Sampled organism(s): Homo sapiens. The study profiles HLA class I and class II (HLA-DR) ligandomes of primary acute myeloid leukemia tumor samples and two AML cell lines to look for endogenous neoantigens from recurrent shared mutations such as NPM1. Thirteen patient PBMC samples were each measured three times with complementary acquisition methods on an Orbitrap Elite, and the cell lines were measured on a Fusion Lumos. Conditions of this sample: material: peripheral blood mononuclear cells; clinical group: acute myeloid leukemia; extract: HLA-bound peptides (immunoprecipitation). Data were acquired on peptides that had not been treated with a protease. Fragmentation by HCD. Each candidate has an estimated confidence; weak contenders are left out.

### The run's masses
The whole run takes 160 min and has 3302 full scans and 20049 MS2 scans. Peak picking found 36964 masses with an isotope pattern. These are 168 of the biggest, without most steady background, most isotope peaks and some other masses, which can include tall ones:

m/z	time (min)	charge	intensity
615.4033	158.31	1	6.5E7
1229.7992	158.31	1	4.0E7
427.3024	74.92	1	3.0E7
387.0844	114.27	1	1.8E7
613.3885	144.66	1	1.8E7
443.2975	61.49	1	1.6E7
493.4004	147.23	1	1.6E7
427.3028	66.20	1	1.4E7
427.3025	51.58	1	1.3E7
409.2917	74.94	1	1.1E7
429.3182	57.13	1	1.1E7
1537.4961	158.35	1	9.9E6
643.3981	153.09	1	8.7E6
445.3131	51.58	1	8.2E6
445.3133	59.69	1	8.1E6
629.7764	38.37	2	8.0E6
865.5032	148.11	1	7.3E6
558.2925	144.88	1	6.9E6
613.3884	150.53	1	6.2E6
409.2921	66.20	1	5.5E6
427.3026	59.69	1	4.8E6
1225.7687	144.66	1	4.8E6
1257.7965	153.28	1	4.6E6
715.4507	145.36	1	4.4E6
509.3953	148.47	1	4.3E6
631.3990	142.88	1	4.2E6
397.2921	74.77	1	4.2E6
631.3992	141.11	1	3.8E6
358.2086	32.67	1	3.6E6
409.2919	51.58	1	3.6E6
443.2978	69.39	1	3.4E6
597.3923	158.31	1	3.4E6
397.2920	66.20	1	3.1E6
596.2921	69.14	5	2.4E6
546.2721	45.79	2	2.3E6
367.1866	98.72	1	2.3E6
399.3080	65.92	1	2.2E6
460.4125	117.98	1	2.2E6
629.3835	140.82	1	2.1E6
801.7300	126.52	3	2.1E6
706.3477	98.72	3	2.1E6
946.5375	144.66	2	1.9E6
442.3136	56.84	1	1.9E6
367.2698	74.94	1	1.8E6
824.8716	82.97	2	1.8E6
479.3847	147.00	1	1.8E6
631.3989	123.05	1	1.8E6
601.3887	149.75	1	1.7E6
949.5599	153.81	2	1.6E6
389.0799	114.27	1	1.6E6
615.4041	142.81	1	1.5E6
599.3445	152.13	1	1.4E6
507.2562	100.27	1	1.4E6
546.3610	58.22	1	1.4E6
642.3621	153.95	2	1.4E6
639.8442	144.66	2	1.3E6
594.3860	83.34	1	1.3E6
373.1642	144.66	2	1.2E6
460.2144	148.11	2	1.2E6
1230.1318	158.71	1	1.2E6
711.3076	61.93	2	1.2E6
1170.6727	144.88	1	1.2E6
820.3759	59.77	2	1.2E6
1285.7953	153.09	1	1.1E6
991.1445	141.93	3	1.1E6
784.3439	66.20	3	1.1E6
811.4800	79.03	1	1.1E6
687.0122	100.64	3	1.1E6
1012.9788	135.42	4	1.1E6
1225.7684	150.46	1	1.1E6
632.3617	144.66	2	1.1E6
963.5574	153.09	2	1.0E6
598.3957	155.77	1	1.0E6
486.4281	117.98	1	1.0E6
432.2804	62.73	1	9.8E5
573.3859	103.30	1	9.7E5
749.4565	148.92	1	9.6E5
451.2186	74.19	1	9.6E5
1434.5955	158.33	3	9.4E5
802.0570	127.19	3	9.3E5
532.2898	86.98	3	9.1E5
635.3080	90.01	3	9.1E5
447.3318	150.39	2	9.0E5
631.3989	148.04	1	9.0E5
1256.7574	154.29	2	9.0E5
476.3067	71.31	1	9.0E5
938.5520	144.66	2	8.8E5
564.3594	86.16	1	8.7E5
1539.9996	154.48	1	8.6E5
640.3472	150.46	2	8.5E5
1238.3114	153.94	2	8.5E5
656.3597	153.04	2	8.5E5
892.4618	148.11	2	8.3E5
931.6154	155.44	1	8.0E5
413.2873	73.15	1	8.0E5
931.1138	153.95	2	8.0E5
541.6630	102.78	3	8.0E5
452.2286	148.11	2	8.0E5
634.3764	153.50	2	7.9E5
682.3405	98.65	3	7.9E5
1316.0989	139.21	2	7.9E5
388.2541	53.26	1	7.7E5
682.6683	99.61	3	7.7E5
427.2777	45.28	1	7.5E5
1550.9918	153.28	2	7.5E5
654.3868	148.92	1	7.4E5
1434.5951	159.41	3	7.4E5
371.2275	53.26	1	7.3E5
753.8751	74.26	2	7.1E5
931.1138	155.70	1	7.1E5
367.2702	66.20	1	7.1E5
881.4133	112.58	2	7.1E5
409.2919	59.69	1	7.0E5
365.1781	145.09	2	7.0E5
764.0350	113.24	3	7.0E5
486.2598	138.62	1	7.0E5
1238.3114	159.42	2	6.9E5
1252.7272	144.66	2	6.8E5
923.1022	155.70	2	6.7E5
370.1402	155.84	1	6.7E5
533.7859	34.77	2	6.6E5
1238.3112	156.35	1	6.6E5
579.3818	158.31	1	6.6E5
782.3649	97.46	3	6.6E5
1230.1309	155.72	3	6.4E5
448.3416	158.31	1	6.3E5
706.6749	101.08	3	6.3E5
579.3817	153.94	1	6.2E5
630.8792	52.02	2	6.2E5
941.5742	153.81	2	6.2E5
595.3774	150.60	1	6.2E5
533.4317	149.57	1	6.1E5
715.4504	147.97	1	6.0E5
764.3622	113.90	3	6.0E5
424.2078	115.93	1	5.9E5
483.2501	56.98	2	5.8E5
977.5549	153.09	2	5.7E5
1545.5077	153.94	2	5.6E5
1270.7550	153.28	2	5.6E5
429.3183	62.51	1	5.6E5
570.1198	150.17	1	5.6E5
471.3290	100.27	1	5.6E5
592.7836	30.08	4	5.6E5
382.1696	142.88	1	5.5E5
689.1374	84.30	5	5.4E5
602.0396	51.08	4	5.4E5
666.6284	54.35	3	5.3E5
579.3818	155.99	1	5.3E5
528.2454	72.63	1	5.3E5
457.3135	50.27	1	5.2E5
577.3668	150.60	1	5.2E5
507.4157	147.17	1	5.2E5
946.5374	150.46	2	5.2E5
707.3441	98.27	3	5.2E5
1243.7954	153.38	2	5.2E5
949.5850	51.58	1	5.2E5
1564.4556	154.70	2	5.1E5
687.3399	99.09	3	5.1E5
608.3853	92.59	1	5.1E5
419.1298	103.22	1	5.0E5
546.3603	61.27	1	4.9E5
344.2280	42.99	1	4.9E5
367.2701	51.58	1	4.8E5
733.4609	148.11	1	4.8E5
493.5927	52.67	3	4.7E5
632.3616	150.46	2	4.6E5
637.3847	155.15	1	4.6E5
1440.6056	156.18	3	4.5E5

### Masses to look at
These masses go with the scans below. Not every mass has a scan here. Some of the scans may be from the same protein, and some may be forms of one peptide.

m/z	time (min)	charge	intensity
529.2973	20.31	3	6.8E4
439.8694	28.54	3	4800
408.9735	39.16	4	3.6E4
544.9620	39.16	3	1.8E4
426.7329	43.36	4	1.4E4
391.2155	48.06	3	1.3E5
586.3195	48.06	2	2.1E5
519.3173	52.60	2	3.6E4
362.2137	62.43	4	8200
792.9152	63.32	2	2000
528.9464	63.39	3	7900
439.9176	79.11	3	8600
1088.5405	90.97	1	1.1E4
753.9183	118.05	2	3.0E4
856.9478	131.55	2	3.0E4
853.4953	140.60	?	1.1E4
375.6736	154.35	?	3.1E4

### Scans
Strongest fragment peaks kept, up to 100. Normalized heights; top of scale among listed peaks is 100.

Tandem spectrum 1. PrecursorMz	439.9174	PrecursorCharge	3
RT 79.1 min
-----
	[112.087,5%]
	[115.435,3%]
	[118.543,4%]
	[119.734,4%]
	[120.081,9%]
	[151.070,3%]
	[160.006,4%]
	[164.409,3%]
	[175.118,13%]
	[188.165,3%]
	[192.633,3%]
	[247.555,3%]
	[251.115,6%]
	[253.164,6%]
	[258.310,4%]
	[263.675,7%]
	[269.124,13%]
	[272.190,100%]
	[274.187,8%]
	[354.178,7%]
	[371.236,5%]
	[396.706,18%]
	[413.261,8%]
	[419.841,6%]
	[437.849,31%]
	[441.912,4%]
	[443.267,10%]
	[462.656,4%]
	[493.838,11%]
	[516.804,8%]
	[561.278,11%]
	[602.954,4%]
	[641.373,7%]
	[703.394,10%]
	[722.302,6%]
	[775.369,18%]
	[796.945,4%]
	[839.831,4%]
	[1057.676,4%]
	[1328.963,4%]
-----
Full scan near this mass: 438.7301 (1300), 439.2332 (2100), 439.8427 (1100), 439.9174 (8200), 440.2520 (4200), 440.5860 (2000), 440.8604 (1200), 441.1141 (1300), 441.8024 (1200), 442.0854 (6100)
Putative peptide: ERFAGVDIRVR, very strong, 99%
Peak labels:
| m/z | ion |
|---|---|
| 112.09 | immonium R-17 |
| 120.08 | immonium F |
| 175.12 | y(1) |
| 263.68 | y(4)-17(2+) |
| 269.12 | b(2)-17 |
| 272.19 | y(4)(2+) |
| 274.19 | y(2) |
| 413.26 | y(3)-17 |
| 443.27 | y(8)(2+) |
| 516.80 | y(9)(2+) |
| 561.28 | b(5) |
| 641.37 | y(5)-17 |
| 775.37 | b(7) |

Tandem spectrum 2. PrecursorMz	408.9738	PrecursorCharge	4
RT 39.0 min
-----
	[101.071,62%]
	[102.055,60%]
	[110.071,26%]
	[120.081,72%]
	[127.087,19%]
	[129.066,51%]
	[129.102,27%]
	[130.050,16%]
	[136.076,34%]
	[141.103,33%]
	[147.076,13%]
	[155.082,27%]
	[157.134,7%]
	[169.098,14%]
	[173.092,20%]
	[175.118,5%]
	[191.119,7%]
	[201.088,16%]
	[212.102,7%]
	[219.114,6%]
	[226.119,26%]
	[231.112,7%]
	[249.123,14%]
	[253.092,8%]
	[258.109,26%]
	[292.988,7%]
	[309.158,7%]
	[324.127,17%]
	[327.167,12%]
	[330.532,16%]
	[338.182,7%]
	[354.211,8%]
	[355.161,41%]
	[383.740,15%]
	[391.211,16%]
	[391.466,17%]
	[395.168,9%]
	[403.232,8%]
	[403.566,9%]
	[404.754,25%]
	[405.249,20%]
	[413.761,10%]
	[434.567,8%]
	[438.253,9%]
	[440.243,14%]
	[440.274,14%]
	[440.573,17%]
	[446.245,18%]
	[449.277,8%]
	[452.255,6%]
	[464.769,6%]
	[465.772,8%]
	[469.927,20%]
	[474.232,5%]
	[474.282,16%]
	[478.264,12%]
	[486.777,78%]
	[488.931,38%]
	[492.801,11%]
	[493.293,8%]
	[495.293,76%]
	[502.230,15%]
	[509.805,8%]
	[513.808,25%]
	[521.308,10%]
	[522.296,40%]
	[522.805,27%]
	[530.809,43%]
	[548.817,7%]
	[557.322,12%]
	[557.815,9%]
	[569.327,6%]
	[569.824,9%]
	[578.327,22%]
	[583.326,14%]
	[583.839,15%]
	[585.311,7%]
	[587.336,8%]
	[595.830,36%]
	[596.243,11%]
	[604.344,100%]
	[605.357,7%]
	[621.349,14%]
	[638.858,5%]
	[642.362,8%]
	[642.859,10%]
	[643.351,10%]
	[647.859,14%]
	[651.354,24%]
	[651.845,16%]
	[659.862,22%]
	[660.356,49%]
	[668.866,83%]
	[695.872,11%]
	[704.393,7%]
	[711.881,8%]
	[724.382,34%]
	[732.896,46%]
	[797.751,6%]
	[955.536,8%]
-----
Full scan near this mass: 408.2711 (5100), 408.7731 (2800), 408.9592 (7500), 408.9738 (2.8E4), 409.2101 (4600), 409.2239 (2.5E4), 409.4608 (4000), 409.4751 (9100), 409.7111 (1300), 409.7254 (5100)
Putative peptide: APGAEFAPNKRRRY, very strong, 99%
Peak labels:
| m/z | ion |
|---|---|
| 101.07 | GA-28 internal |
| 102.06 | immonium E |
| 120.08 | immonium F |
| 127.09 | PG-28 internal |
| 129.07 | GA internal |
| 136.08 | immonium Y |
| 141.10 | a(2) |
| 155.08 | PG internal |
| 169.10 | b(2) |
| 173.09 | AE-28 internal |
| 191.12 | FA-28 internal |
| 201.09 | AE internal |
| 212.10 | PN internal |
| 219.11 | FA internal |
| 226.12 | b(3) |
| 258.11 | GAE internal |
| 330.53 | y(7)(3+) |
| 338.18 | y(2) |
| 354.21 | y(8)(3+) |
| 355.16 | PGAE internal |
| 403.23 | y(9)(3+) |
| 403.57 | y(9)(3+) 13C |
| 438.25 | y(6)-17(2+) |
| 446.25 | y(10)(3+) |
| 469.93 | y(11)(3+) |
| 486.78 | y(7)-17(2+) |
| 488.93 | y(12)(3+) |
| 495.29 | y(7)(2+) |
| 502.23 | PGAEF internal |
| 522.30 | y(8)-17(2+) |
| 530.81 | y(8)(2+) |
| 595.83 | y(9)-17(2+) |
| 604.34 | y(9)(2+) |
| 659.86 | y(10)-18(2+) |
| 660.36 | y(10)-17(2+) |
| 668.87 | y(10)(2+) |
| 695.87 | y(11)-17(2+) |
| 704.39 | y(11)(2+) |
| 724.38 | y(12)-17(2+) |
| 732.90 | y(12)(2+) |

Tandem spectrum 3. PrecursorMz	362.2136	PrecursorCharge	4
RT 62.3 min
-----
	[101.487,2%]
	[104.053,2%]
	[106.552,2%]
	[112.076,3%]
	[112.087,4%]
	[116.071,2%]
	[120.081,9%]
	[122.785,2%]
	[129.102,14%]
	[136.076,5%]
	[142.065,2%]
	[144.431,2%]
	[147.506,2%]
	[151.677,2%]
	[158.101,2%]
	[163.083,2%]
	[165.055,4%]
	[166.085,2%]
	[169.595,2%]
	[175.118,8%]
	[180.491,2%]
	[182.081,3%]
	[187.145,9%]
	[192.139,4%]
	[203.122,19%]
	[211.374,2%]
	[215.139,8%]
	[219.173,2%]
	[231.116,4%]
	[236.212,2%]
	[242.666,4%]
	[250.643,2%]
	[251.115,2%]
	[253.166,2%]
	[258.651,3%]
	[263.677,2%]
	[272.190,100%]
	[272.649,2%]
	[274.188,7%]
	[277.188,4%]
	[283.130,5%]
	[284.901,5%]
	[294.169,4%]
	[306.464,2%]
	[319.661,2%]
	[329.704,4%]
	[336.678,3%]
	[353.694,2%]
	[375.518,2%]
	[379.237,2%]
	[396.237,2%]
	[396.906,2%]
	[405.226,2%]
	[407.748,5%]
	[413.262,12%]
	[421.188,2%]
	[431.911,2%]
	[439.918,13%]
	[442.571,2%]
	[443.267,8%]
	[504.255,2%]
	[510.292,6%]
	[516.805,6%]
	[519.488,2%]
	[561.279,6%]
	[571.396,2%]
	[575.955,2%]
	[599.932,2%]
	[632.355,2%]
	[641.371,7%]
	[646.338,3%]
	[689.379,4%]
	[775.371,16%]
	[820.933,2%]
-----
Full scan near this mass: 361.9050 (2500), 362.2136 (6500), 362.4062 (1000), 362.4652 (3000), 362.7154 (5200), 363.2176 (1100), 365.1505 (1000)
Relative to scan 1, the neutral mass is about 128.09 Da heavier. Shared peaks include scan 1's y(1), y(2), y(4)(2+), y(8)(2+) and y(9)(2+). Moved by the same mass: scan 1's b(5) to 689.38 (b(6) here).
Putative peptide: KERFAGVDIRVR, very strong, 99%
Peak labels:
| m/z | ion |
|---|---|
| 112.09 | immonium R-17 |
| 120.08 | immonium F |
| 175.12 | y(1) |
| 263.68 | y(4)-17(2+) |
| 272.19 | y(4)(2+) |
| 272.65 | b(4)-17(2+) |
| 274.19 | y(2) |
| 329.70 | y(5)(2+) |
| 336.68 | b(6)-17(2+) |
| 379.24 | y(6)(2+) |
| 396.24 | b(3)-18 |
| 396.91 | y(10)(3+) |
| 407.75 | y(7)(2+) |
| 413.26 | y(3)-17 |
| 439.92 | y(11)(3+) |
| 443.27 | y(8)(2+) |
| 504.26 | ERFA internal |
| 516.81 | y(9)(2+) |
| 632.36 | b(5) |
| 641.37 | y(5)-17 |
| 689.38 | b(6) |

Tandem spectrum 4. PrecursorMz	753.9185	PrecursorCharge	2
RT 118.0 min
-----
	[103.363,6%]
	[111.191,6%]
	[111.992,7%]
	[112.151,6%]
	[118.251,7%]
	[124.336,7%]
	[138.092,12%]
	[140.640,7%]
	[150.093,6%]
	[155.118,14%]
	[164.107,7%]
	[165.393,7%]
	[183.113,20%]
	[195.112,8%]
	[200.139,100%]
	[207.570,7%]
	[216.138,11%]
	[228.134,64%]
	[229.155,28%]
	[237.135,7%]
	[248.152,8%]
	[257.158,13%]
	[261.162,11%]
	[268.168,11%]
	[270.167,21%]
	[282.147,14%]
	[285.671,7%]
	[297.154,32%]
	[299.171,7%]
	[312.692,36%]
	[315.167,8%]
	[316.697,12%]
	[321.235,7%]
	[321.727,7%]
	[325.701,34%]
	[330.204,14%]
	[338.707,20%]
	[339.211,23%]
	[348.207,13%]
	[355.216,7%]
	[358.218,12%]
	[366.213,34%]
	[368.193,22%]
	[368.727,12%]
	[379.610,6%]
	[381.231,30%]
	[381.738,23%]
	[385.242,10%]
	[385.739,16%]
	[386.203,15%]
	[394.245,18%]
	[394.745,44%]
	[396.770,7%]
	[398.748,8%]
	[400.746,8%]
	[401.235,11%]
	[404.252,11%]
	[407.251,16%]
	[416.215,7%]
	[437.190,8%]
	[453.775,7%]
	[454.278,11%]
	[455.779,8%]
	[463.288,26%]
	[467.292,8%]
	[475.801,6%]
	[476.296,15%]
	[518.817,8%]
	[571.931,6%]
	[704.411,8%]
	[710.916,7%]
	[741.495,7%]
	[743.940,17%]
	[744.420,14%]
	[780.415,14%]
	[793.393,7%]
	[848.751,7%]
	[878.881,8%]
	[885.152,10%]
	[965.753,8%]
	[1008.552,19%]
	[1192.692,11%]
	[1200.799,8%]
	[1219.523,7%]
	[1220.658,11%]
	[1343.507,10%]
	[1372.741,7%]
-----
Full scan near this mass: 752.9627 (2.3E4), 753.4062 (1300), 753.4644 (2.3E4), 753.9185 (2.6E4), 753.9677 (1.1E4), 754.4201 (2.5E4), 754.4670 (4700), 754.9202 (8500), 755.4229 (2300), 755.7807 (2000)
Putative peptide: NLSALGTSGIQVHPI, strong, 90%
Peak labels:
| m/z | ion |
|---|---|
| 200.14 | a(2) |
| 228.13 | b(2) |
| 229.16 | y(2) |
| 297.15 | b(3)-18 |
| 299.17 | GIQ internal |
| 315.17 | b(3) |
| 366.21 | y(3) |
| 368.19 | b(4)-18 |
| 385.24 | LSAL internal |
| 386.20 | b(4) |
| 1008.55 | y(10) |

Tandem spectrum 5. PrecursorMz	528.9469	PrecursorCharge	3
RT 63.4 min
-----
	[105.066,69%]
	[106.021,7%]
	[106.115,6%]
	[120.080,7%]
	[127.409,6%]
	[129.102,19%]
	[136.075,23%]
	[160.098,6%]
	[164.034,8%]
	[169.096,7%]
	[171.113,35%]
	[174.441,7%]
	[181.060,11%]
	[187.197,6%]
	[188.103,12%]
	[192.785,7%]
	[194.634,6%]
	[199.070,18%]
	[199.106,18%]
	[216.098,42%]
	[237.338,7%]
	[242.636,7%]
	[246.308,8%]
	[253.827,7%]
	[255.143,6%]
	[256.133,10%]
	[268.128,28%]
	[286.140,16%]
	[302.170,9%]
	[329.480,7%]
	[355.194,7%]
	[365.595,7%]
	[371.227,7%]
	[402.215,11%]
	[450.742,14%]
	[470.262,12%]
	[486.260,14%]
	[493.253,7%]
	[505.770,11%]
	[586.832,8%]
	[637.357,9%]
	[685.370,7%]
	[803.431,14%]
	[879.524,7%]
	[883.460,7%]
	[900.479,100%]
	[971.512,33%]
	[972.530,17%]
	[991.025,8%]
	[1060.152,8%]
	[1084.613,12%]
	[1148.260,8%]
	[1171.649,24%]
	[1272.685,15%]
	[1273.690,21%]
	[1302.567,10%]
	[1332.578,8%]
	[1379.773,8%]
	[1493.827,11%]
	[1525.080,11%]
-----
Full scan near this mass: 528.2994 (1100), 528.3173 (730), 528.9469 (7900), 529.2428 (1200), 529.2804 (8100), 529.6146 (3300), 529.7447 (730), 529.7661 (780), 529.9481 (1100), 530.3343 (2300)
Putative peptide: SQPTSLAPEKLREE, very strong, 99%
Peak labels:
| m/z | ion |
|---|---|
| 188.10 | a(2) |
| 199.07 | b(2)-17 |
| 216.10 | b(2) |
| 268.13 | PTS-18 internal |
| 286.14 | PTS internal |
| 302.17 | TSL internal |
| 371.23 | EKL internal |
| 402.22 | y(6)(2+) |
| 450.74 | y(7)(2+) |
| 470.26 | PTSLA internal |
| 486.26 | y(8)(2+) |
| 685.37 | y(12)(2+) |
| 803.43 | y(6) |
| 883.46 | y(7)-17 |
| 900.48 | y(7) |
| 971.51 | y(8) |
| 1084.61 | y(9) |
| 1171.65 | y(10) |
| 1272.69 | y(11) |
| 1273.69 | y(11) 13C |

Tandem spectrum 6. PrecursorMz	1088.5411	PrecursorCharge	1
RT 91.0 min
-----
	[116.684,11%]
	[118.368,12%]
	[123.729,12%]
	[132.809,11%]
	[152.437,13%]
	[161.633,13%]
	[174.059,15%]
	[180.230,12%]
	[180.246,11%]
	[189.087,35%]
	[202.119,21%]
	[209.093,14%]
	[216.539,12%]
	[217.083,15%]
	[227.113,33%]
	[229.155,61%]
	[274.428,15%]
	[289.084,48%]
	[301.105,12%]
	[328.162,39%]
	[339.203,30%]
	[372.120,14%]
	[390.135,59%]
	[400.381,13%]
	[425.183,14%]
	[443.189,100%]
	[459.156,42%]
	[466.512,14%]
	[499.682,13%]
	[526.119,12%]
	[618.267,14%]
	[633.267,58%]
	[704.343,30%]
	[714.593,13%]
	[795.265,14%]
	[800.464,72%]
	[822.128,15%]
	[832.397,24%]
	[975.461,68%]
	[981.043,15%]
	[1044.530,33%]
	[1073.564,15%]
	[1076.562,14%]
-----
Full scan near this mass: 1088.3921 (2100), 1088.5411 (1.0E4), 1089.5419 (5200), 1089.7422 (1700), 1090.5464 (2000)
Putative peptide: (ac)-MDTSRVQPI, very strong, 99%
Peak labels:
| m/z | ion |
|---|---|
| 174.06 | b(1) |
| 229.16 | y(2) |
| 289.08 | b(2) |
| 339.20 | y(3)-18 |
| 390.14 | b(3) |
| 459.16 | b(4)-18 |
| 633.27 | b(5) |
| 800.46 | y(7) |

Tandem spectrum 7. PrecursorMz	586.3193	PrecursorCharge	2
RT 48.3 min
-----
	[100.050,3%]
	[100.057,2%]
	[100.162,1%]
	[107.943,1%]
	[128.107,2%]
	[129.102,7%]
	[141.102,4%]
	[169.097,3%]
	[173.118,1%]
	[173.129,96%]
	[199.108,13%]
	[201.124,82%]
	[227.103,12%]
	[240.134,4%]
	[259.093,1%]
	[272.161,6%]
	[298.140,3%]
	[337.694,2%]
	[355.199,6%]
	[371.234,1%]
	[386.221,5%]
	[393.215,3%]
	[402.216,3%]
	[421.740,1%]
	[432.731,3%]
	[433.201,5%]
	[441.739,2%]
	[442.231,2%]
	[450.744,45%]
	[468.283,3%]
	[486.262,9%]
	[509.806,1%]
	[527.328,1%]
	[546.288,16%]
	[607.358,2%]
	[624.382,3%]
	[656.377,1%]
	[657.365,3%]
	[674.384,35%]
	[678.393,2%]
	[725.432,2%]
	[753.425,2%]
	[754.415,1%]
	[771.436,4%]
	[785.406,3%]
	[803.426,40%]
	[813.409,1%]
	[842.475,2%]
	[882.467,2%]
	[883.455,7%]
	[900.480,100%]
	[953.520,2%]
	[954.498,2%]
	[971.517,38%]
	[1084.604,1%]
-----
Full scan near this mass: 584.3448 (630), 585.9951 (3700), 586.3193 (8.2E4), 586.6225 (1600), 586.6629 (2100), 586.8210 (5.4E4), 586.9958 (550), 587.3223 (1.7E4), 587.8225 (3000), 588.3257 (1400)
Relative to scan 5, this peptide measures about 413.19 Da lighter. Shared peaks include scan 5's y(6), y(6)(2+), y(7), y(7)(2+), y(8), y(8)(2+) and y(9).
Putative peptide: SLAPEKLREE, very strong, 99%
Peak labels:
| m/z | ion |
|---|---|
| 141.10 | AP-28 internal |
| 169.10 | AP internal |
| 173.13 | a(2) |
| 199.11 | PE-28 internal |
| 201.12 | b(2) |
| 227.10 | PE internal |
| 259.09 | y(2)-18 |
| 272.16 | b(3) |
| 298.14 | APE internal |
| 337.69 | y(5)(2+) |
| 355.20 | PEK internal |
| 393.22 | y(6)-18(2+) |
| 402.22 | y(6)(2+) |
| 433.20 | y(3) |
| 441.74 | y(7)-18(2+) |
| 442.23 | y(7)-17(2+) |
| 450.74 | y(7)(2+) |
| 468.28 | PEKL internal |
| 486.26 | y(8)(2+) |
| 527.33 | EKLR internal |
| 546.29 | y(4) |
| 624.38 | PEKLR internal |
| 656.38 | y(5)-18 |
| 674.38 | y(5) |
| 753.43 | PEKLRE internal |
| 803.43 | y(6) |
| 882.47 | y(7)-18 |
| 883.46 | y(7)-17 |
| 900.48 | y(7) |
| 954.50 | y(8)-17 |
| 971.52 | y(8) |
| 1084.60 | y(9) |

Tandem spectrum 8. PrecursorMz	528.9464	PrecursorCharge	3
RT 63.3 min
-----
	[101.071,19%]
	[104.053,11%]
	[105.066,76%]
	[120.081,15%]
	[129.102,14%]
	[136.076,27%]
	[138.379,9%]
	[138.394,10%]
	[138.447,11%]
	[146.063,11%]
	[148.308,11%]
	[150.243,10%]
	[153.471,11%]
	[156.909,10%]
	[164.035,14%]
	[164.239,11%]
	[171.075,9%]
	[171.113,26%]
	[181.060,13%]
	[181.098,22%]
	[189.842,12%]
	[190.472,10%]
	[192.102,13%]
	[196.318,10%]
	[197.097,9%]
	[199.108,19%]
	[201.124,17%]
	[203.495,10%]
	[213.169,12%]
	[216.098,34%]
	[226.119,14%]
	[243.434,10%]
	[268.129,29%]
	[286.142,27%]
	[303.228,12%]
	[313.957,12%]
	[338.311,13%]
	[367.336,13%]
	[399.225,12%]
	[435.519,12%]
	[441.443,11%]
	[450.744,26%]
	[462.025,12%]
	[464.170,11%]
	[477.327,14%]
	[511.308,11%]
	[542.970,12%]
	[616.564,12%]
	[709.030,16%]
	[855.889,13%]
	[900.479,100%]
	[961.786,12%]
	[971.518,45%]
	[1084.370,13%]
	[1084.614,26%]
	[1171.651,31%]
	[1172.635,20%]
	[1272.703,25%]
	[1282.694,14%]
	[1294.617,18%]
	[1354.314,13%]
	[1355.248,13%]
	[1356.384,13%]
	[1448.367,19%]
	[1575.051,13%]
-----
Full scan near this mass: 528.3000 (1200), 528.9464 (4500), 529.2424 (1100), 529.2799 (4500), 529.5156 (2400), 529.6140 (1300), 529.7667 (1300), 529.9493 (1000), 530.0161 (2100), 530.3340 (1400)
The same precursor as scan 5 and at about the same time. The peaks in common include scan 5's b(2), y(7), y(7)(2+), y(8), y(9) and y(10).
Putative peptide: SQPTSLAPEKLREE, strong, 90%
Peak labels:
| m/z | ion |
|---|---|
| 101.07 | immonium Q |
| 216.10 | b(2) |
| 268.13 | PTS-18 internal |
| 286.14 | PTS internal |
| 399.23 | PTSL internal |
| 450.74 | y(7)(2+) |
| 900.48 | y(7) |
| 971.52 | y(8) |
| 1084.61 | y(9) |
| 1171.65 | y(10) |

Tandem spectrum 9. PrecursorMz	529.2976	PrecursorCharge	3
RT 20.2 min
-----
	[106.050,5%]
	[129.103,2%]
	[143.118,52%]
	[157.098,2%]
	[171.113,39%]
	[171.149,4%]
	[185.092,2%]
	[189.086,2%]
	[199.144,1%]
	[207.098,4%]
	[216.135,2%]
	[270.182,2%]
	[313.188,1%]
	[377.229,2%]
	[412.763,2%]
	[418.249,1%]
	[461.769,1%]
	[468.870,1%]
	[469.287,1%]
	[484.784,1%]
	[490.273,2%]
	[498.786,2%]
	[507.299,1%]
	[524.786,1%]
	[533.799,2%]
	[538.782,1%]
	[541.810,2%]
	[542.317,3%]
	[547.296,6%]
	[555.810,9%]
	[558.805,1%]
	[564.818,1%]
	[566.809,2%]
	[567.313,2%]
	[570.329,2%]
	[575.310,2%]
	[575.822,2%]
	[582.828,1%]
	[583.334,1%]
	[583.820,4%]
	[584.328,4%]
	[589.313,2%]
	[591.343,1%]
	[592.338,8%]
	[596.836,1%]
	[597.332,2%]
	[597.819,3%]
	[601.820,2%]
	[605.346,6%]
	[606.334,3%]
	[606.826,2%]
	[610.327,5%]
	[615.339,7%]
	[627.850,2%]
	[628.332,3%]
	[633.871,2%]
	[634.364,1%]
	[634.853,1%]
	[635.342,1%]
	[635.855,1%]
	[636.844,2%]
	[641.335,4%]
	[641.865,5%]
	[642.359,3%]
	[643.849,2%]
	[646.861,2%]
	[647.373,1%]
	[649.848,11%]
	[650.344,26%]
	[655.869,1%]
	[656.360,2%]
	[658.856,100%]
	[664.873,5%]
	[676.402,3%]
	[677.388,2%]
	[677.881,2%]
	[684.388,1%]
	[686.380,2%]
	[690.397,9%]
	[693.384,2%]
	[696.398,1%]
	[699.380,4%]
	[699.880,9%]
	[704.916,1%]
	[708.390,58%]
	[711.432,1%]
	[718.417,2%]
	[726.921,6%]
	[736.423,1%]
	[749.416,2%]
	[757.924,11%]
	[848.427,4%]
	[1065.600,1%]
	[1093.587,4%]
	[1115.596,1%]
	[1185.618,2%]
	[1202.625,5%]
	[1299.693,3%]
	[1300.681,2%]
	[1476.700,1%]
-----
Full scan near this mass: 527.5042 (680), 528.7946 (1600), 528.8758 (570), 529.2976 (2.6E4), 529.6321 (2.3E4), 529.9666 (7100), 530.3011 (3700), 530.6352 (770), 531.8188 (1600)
Putative peptide: AVVPSKRQRVSGNTS, very strong, 99%
Peak labels:
| m/z | ion |
|---|---|
| 106.05 | y(1) |
| 143.12 | a(2) |
| 157.10 | PS-28 internal |
| 171.11 | b(2) |
| 171.15 | VV-28 internal |
| 185.09 | PS internal |
| 189.09 | y(2)-18 |
| 199.14 | VV internal |
| 207.10 | y(2) |
| 216.14 | SK internal |
| 270.18 | b(3) |
| 313.19 | PSK internal |
| 469.29 | PSKR internal |
| 566.81 | y(10)(2+) |
| 567.31 | y(10)(2+) 13C |
| 601.82 | y(11)-17(2+) |
| 610.33 | y(11)(2+) |
| 649.85 | y(12)-18(2+) |
| 650.34 | y(12)-17(2+) |
| 658.86 | y(12)(2+) |
| 690.40 | b(13)(2+) |
| 699.38 | y(13)-18(2+) |
| 699.88 | y(13)-17(2+) |
| 708.39 | y(13)(2+) |
| 749.42 | y(14)-17(2+) |
| 757.92 | y(14)(2+) |
| 848.43 | y(8) |
| 1115.60 | y(10)-17 |
| 1202.63 | y(11)-17 |

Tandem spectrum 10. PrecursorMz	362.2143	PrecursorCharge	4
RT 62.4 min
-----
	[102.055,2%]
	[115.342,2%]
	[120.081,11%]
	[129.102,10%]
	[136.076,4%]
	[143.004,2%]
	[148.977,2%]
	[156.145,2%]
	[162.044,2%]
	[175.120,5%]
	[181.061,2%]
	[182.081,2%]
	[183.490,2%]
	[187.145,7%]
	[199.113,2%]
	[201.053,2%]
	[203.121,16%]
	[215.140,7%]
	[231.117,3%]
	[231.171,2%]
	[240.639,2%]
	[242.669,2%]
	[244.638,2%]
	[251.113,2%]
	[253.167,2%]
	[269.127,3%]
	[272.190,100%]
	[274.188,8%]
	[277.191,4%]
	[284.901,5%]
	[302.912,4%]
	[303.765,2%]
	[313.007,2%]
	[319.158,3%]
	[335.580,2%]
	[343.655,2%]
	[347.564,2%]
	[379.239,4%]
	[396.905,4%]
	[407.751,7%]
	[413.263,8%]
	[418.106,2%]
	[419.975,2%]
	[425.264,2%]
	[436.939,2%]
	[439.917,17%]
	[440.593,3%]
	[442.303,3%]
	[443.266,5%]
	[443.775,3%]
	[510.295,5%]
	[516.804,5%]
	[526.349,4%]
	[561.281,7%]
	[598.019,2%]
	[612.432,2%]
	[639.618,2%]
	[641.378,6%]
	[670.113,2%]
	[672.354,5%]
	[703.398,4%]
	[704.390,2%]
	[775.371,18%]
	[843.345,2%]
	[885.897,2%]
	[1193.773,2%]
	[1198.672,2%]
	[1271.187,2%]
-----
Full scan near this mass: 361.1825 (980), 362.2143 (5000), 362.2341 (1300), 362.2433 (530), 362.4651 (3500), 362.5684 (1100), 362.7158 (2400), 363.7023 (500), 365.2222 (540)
The same precursor as scan 3 and at about the same time. The peaks in common include that scan's y(2), y(4)(2+), y(6)(2+), y(7)(2+), y(8)(2+), y(9)(2+), y(10)(3+) and y(11)(3+).
Putative peptide: KERFAGVDIRVR, very strong, 99%
Peak labels:
| m/z | ion |
|---|---|
| 102.06 | immonium E |
| 120.08 | immonium F |
| 175.12 | y(1) |
| 199.11 | b(3)-17(2+) |
| 272.19 | y(4)(2+) |
| 274.19 | y(2) |
| 379.24 | y(6)(2+) |
| 396.91 | y(10)(3+) |
| 407.75 | y(7)(2+) |
| 413.26 | y(3)-17 |
| 439.92 | y(11)(3+) |
| 443.27 | y(8)(2+) |
| 516.80 | y(9)(2+) |
| 526.35 | y(4)-17 |
| 641.38 | y(5)-17 |
| 672.35 | b(6)-17 |

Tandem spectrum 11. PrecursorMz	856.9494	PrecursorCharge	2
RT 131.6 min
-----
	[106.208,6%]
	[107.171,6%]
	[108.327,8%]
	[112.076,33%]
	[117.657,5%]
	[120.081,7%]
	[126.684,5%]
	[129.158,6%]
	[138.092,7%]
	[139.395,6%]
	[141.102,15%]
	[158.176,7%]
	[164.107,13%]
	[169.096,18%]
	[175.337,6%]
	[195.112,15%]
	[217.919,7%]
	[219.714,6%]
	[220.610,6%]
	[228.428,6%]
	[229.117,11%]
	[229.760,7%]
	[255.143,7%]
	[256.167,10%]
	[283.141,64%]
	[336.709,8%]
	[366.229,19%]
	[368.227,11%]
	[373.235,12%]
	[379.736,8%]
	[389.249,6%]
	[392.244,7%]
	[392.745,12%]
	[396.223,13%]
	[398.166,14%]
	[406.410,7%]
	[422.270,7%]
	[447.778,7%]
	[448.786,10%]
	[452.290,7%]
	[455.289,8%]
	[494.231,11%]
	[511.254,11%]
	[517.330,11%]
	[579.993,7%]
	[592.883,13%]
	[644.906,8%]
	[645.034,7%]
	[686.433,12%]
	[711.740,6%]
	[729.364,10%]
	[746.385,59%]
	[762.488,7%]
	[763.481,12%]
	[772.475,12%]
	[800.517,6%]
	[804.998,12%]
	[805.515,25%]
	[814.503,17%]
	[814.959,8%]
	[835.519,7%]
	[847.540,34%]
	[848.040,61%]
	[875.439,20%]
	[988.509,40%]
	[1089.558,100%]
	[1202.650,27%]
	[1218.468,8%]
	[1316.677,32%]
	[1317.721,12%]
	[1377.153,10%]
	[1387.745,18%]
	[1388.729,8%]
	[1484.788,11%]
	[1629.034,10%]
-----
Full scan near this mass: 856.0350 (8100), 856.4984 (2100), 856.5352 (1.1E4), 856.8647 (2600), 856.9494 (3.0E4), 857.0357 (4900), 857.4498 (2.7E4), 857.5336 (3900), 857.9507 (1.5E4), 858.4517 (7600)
Putative peptide: LDPANITLEPMEIRT, very strong, 99%
Peak labels:
| m/z | ion |
|---|---|
| 229.12 | b(2) |
| 283.14 | PAN internal |
| 389.25 | y(3) |
| 396.22 | PANI internal |
| 398.17 | DPAN internal |
| 494.23 | b(5)-17 |
| 511.25 | b(5) |
| 729.36 | y(6)-17 |
| 746.39 | y(6) |
| 875.44 | y(7) |
| 988.51 | y(8) |
| 1089.56 | y(9) |
| 1202.65 | y(10) |
| 1316.68 | y(11) |
| 1387.75 | y(12) |
| 1484.79 | y(13) |

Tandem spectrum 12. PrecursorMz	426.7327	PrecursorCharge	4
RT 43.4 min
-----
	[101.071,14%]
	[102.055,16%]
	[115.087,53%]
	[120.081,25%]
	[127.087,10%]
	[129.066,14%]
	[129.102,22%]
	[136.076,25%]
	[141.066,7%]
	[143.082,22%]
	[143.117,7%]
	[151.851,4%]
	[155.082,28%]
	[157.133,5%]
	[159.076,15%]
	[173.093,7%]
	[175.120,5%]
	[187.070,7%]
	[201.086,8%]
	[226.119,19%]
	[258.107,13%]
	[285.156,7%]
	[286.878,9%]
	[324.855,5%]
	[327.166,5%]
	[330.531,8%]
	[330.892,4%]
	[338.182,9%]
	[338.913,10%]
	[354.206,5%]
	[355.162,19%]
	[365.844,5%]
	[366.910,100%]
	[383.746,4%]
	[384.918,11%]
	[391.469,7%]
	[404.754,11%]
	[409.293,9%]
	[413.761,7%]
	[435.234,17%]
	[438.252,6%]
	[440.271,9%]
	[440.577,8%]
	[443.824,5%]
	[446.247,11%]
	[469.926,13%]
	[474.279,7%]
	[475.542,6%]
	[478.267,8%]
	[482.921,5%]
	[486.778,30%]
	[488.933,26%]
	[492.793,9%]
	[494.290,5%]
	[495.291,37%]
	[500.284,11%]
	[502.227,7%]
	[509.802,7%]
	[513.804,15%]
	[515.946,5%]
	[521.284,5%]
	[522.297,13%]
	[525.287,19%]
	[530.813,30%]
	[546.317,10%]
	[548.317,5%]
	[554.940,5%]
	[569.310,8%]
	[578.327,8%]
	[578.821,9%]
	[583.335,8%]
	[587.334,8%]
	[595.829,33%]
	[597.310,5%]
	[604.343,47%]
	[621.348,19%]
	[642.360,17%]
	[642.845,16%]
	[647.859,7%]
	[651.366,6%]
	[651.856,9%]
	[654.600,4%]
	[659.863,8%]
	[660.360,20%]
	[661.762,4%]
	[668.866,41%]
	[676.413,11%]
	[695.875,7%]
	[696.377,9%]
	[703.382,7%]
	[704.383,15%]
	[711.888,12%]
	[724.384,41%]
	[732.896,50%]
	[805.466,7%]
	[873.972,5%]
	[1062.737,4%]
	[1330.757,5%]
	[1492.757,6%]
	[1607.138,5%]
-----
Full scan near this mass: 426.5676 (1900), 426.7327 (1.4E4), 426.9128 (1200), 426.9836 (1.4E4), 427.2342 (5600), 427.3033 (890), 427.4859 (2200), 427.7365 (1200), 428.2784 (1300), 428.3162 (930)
Compared with scan 2, this peptide measures about 71.04 Da heavier. The peaks in common include that scan's y(8)(3+), y(9)(2+), y(10)(2+), y(10)(3+), y(11)(2+), y(11)(3+), y(12)(2+) and y(12)(3+).
Putative peptide: AAPGAEFAPNKRRRY, very strong, 99%
Peak labels:
| m/z | ion |
|---|---|
| 101.07 | GA-28 internal |
| 102.06 | immonium E |
| 115.09 | a(2) |
| 120.08 | immonium F |
| 127.09 | PG-28 internal |
| 129.07 | GA internal |
| 136.08 | immonium Y |
| 143.08 | b(2) |
| 155.08 | PG internal |
| 173.09 | AE-28 internal |
| 201.09 | AE internal |
| 226.12 | APG internal |
| 258.11 | GAE internal |
| 330.53 | y(7)(3+) |
| 338.18 | y(2) |
| 354.21 | y(8)(3+) |
| 355.16 | PGAE internal |
| 438.25 | y(6)-17(2+) |
| 446.25 | y(10)(3+) |
| 469.93 | y(11)(3+) |
| 486.78 | y(7)-17(2+) |
| 488.93 | y(12)(3+) |
| 494.29 | y(3) |
| 495.29 | y(7)(2+) |
| 502.23 | PGAEF internal |
| 521.28 | y(13)(3+) |
| 522.30 | y(8)-17(2+) |
| 530.81 | y(8)(2+) |
| 595.83 | y(9)-17(2+) |
| 597.31 | b(12)-17(2+) |
| 604.34 | y(9)(2+) |
| 659.86 | y(10)-18(2+) |
| 660.36 | y(10)-17(2+) |
| 668.87 | y(10)(2+) |
| 695.88 | y(11)-17(2+) |
| 696.38 | y(11)-17(2+) 13C |
| 704.38 | y(11)(2+) |
| 724.38 | y(12)-17(2+) |
| 732.90 | y(12)(2+) |

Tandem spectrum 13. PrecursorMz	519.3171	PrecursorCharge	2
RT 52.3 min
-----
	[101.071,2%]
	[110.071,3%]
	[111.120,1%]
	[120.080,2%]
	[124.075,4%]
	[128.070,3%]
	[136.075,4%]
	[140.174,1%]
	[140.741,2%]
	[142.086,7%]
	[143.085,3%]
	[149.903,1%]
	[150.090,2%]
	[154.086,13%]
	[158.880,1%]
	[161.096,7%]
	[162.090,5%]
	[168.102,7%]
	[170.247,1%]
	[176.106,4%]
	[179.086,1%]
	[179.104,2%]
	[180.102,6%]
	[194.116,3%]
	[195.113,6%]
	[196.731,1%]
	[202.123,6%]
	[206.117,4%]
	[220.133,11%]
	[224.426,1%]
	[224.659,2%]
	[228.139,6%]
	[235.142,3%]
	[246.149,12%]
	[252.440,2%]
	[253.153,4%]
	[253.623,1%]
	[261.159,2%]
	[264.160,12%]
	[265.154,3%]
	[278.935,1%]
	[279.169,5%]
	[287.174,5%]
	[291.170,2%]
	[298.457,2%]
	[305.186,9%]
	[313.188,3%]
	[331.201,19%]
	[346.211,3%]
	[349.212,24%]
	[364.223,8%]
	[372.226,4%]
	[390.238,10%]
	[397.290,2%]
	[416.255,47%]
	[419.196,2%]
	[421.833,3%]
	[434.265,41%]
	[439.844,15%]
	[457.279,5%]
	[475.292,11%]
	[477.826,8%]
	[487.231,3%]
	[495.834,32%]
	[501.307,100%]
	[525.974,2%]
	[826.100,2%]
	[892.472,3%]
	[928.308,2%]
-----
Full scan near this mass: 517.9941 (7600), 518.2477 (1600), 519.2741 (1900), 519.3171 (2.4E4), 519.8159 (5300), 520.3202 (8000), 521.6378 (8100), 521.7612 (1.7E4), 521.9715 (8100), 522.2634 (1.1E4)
Putative peptide: no reliable match

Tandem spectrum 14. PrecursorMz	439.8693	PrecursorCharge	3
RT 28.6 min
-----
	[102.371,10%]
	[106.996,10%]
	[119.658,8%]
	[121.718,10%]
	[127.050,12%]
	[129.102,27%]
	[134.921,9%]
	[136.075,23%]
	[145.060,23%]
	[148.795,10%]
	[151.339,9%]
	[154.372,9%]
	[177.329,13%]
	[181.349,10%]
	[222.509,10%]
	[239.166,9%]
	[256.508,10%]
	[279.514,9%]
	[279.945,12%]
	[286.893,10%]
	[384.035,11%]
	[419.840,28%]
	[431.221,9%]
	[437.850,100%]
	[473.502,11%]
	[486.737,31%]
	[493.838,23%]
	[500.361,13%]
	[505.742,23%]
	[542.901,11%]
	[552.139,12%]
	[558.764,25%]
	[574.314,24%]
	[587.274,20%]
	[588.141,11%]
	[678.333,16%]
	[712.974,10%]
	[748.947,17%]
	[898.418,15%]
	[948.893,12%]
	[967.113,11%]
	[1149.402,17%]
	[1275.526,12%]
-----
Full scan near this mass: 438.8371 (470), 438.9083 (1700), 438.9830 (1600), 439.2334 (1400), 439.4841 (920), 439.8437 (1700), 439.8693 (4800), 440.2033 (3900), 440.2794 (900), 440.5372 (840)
Putative peptide: no confident match

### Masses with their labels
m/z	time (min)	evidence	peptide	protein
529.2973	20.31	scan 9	AVVPSKRQRVSGNTS	HNRNPC
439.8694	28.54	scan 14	not assigned	-
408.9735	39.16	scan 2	APGAEFAPNKRRRY	NONO
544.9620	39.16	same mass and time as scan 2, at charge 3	APGAEFAPNKRRRY	NONO
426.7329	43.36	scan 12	AAPGAEFAPNKRRRY	NONO
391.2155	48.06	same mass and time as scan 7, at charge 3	SLAPEKLREE	MBOAT7
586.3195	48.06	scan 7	SLAPEKLREE	MBOAT7
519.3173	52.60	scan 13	not assigned	-
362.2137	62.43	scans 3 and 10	KERFAGVDIRVR	RPS16
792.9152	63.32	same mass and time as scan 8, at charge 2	SQPTSLAPEKLREE	MBOAT7
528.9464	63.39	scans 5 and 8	SQPTSLAPEKLREE	MBOAT7
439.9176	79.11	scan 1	ERFAGVDIRVR	RPS16
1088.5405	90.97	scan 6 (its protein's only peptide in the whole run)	(ac)-MDTSRVQPI	RPS28 (rests on one peptide)
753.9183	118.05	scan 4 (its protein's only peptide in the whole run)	NLSALGTSGIQVHPI	SP1 (rests on one peptide)
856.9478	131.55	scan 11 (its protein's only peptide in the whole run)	LDPANITLEPMEIRT	MAN2B1 (rests on one peptide)
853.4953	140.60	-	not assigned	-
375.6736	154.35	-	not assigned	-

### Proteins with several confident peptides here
- Scans 1, 3 and 10: 2 peptides of Small ribosomal subunit protein uS9 (RPS16, P62249). These scans cover residues 60-71 of its 146 residues.
- Scans 2 and 12: 2 peptides of Non-POU domain-containing octamer-binding protein (NONO, Q15233). These scans cover residues 457-471 of its 471 residues.
- Scans 5, 7 and 8: 2 peptides of Membrane-bound acylglycerophosphatidylinositol O-acyltransferase MBOAT7 (MBOAT7, Q96N66). These scans cover residues 459-472 of its 472 residues.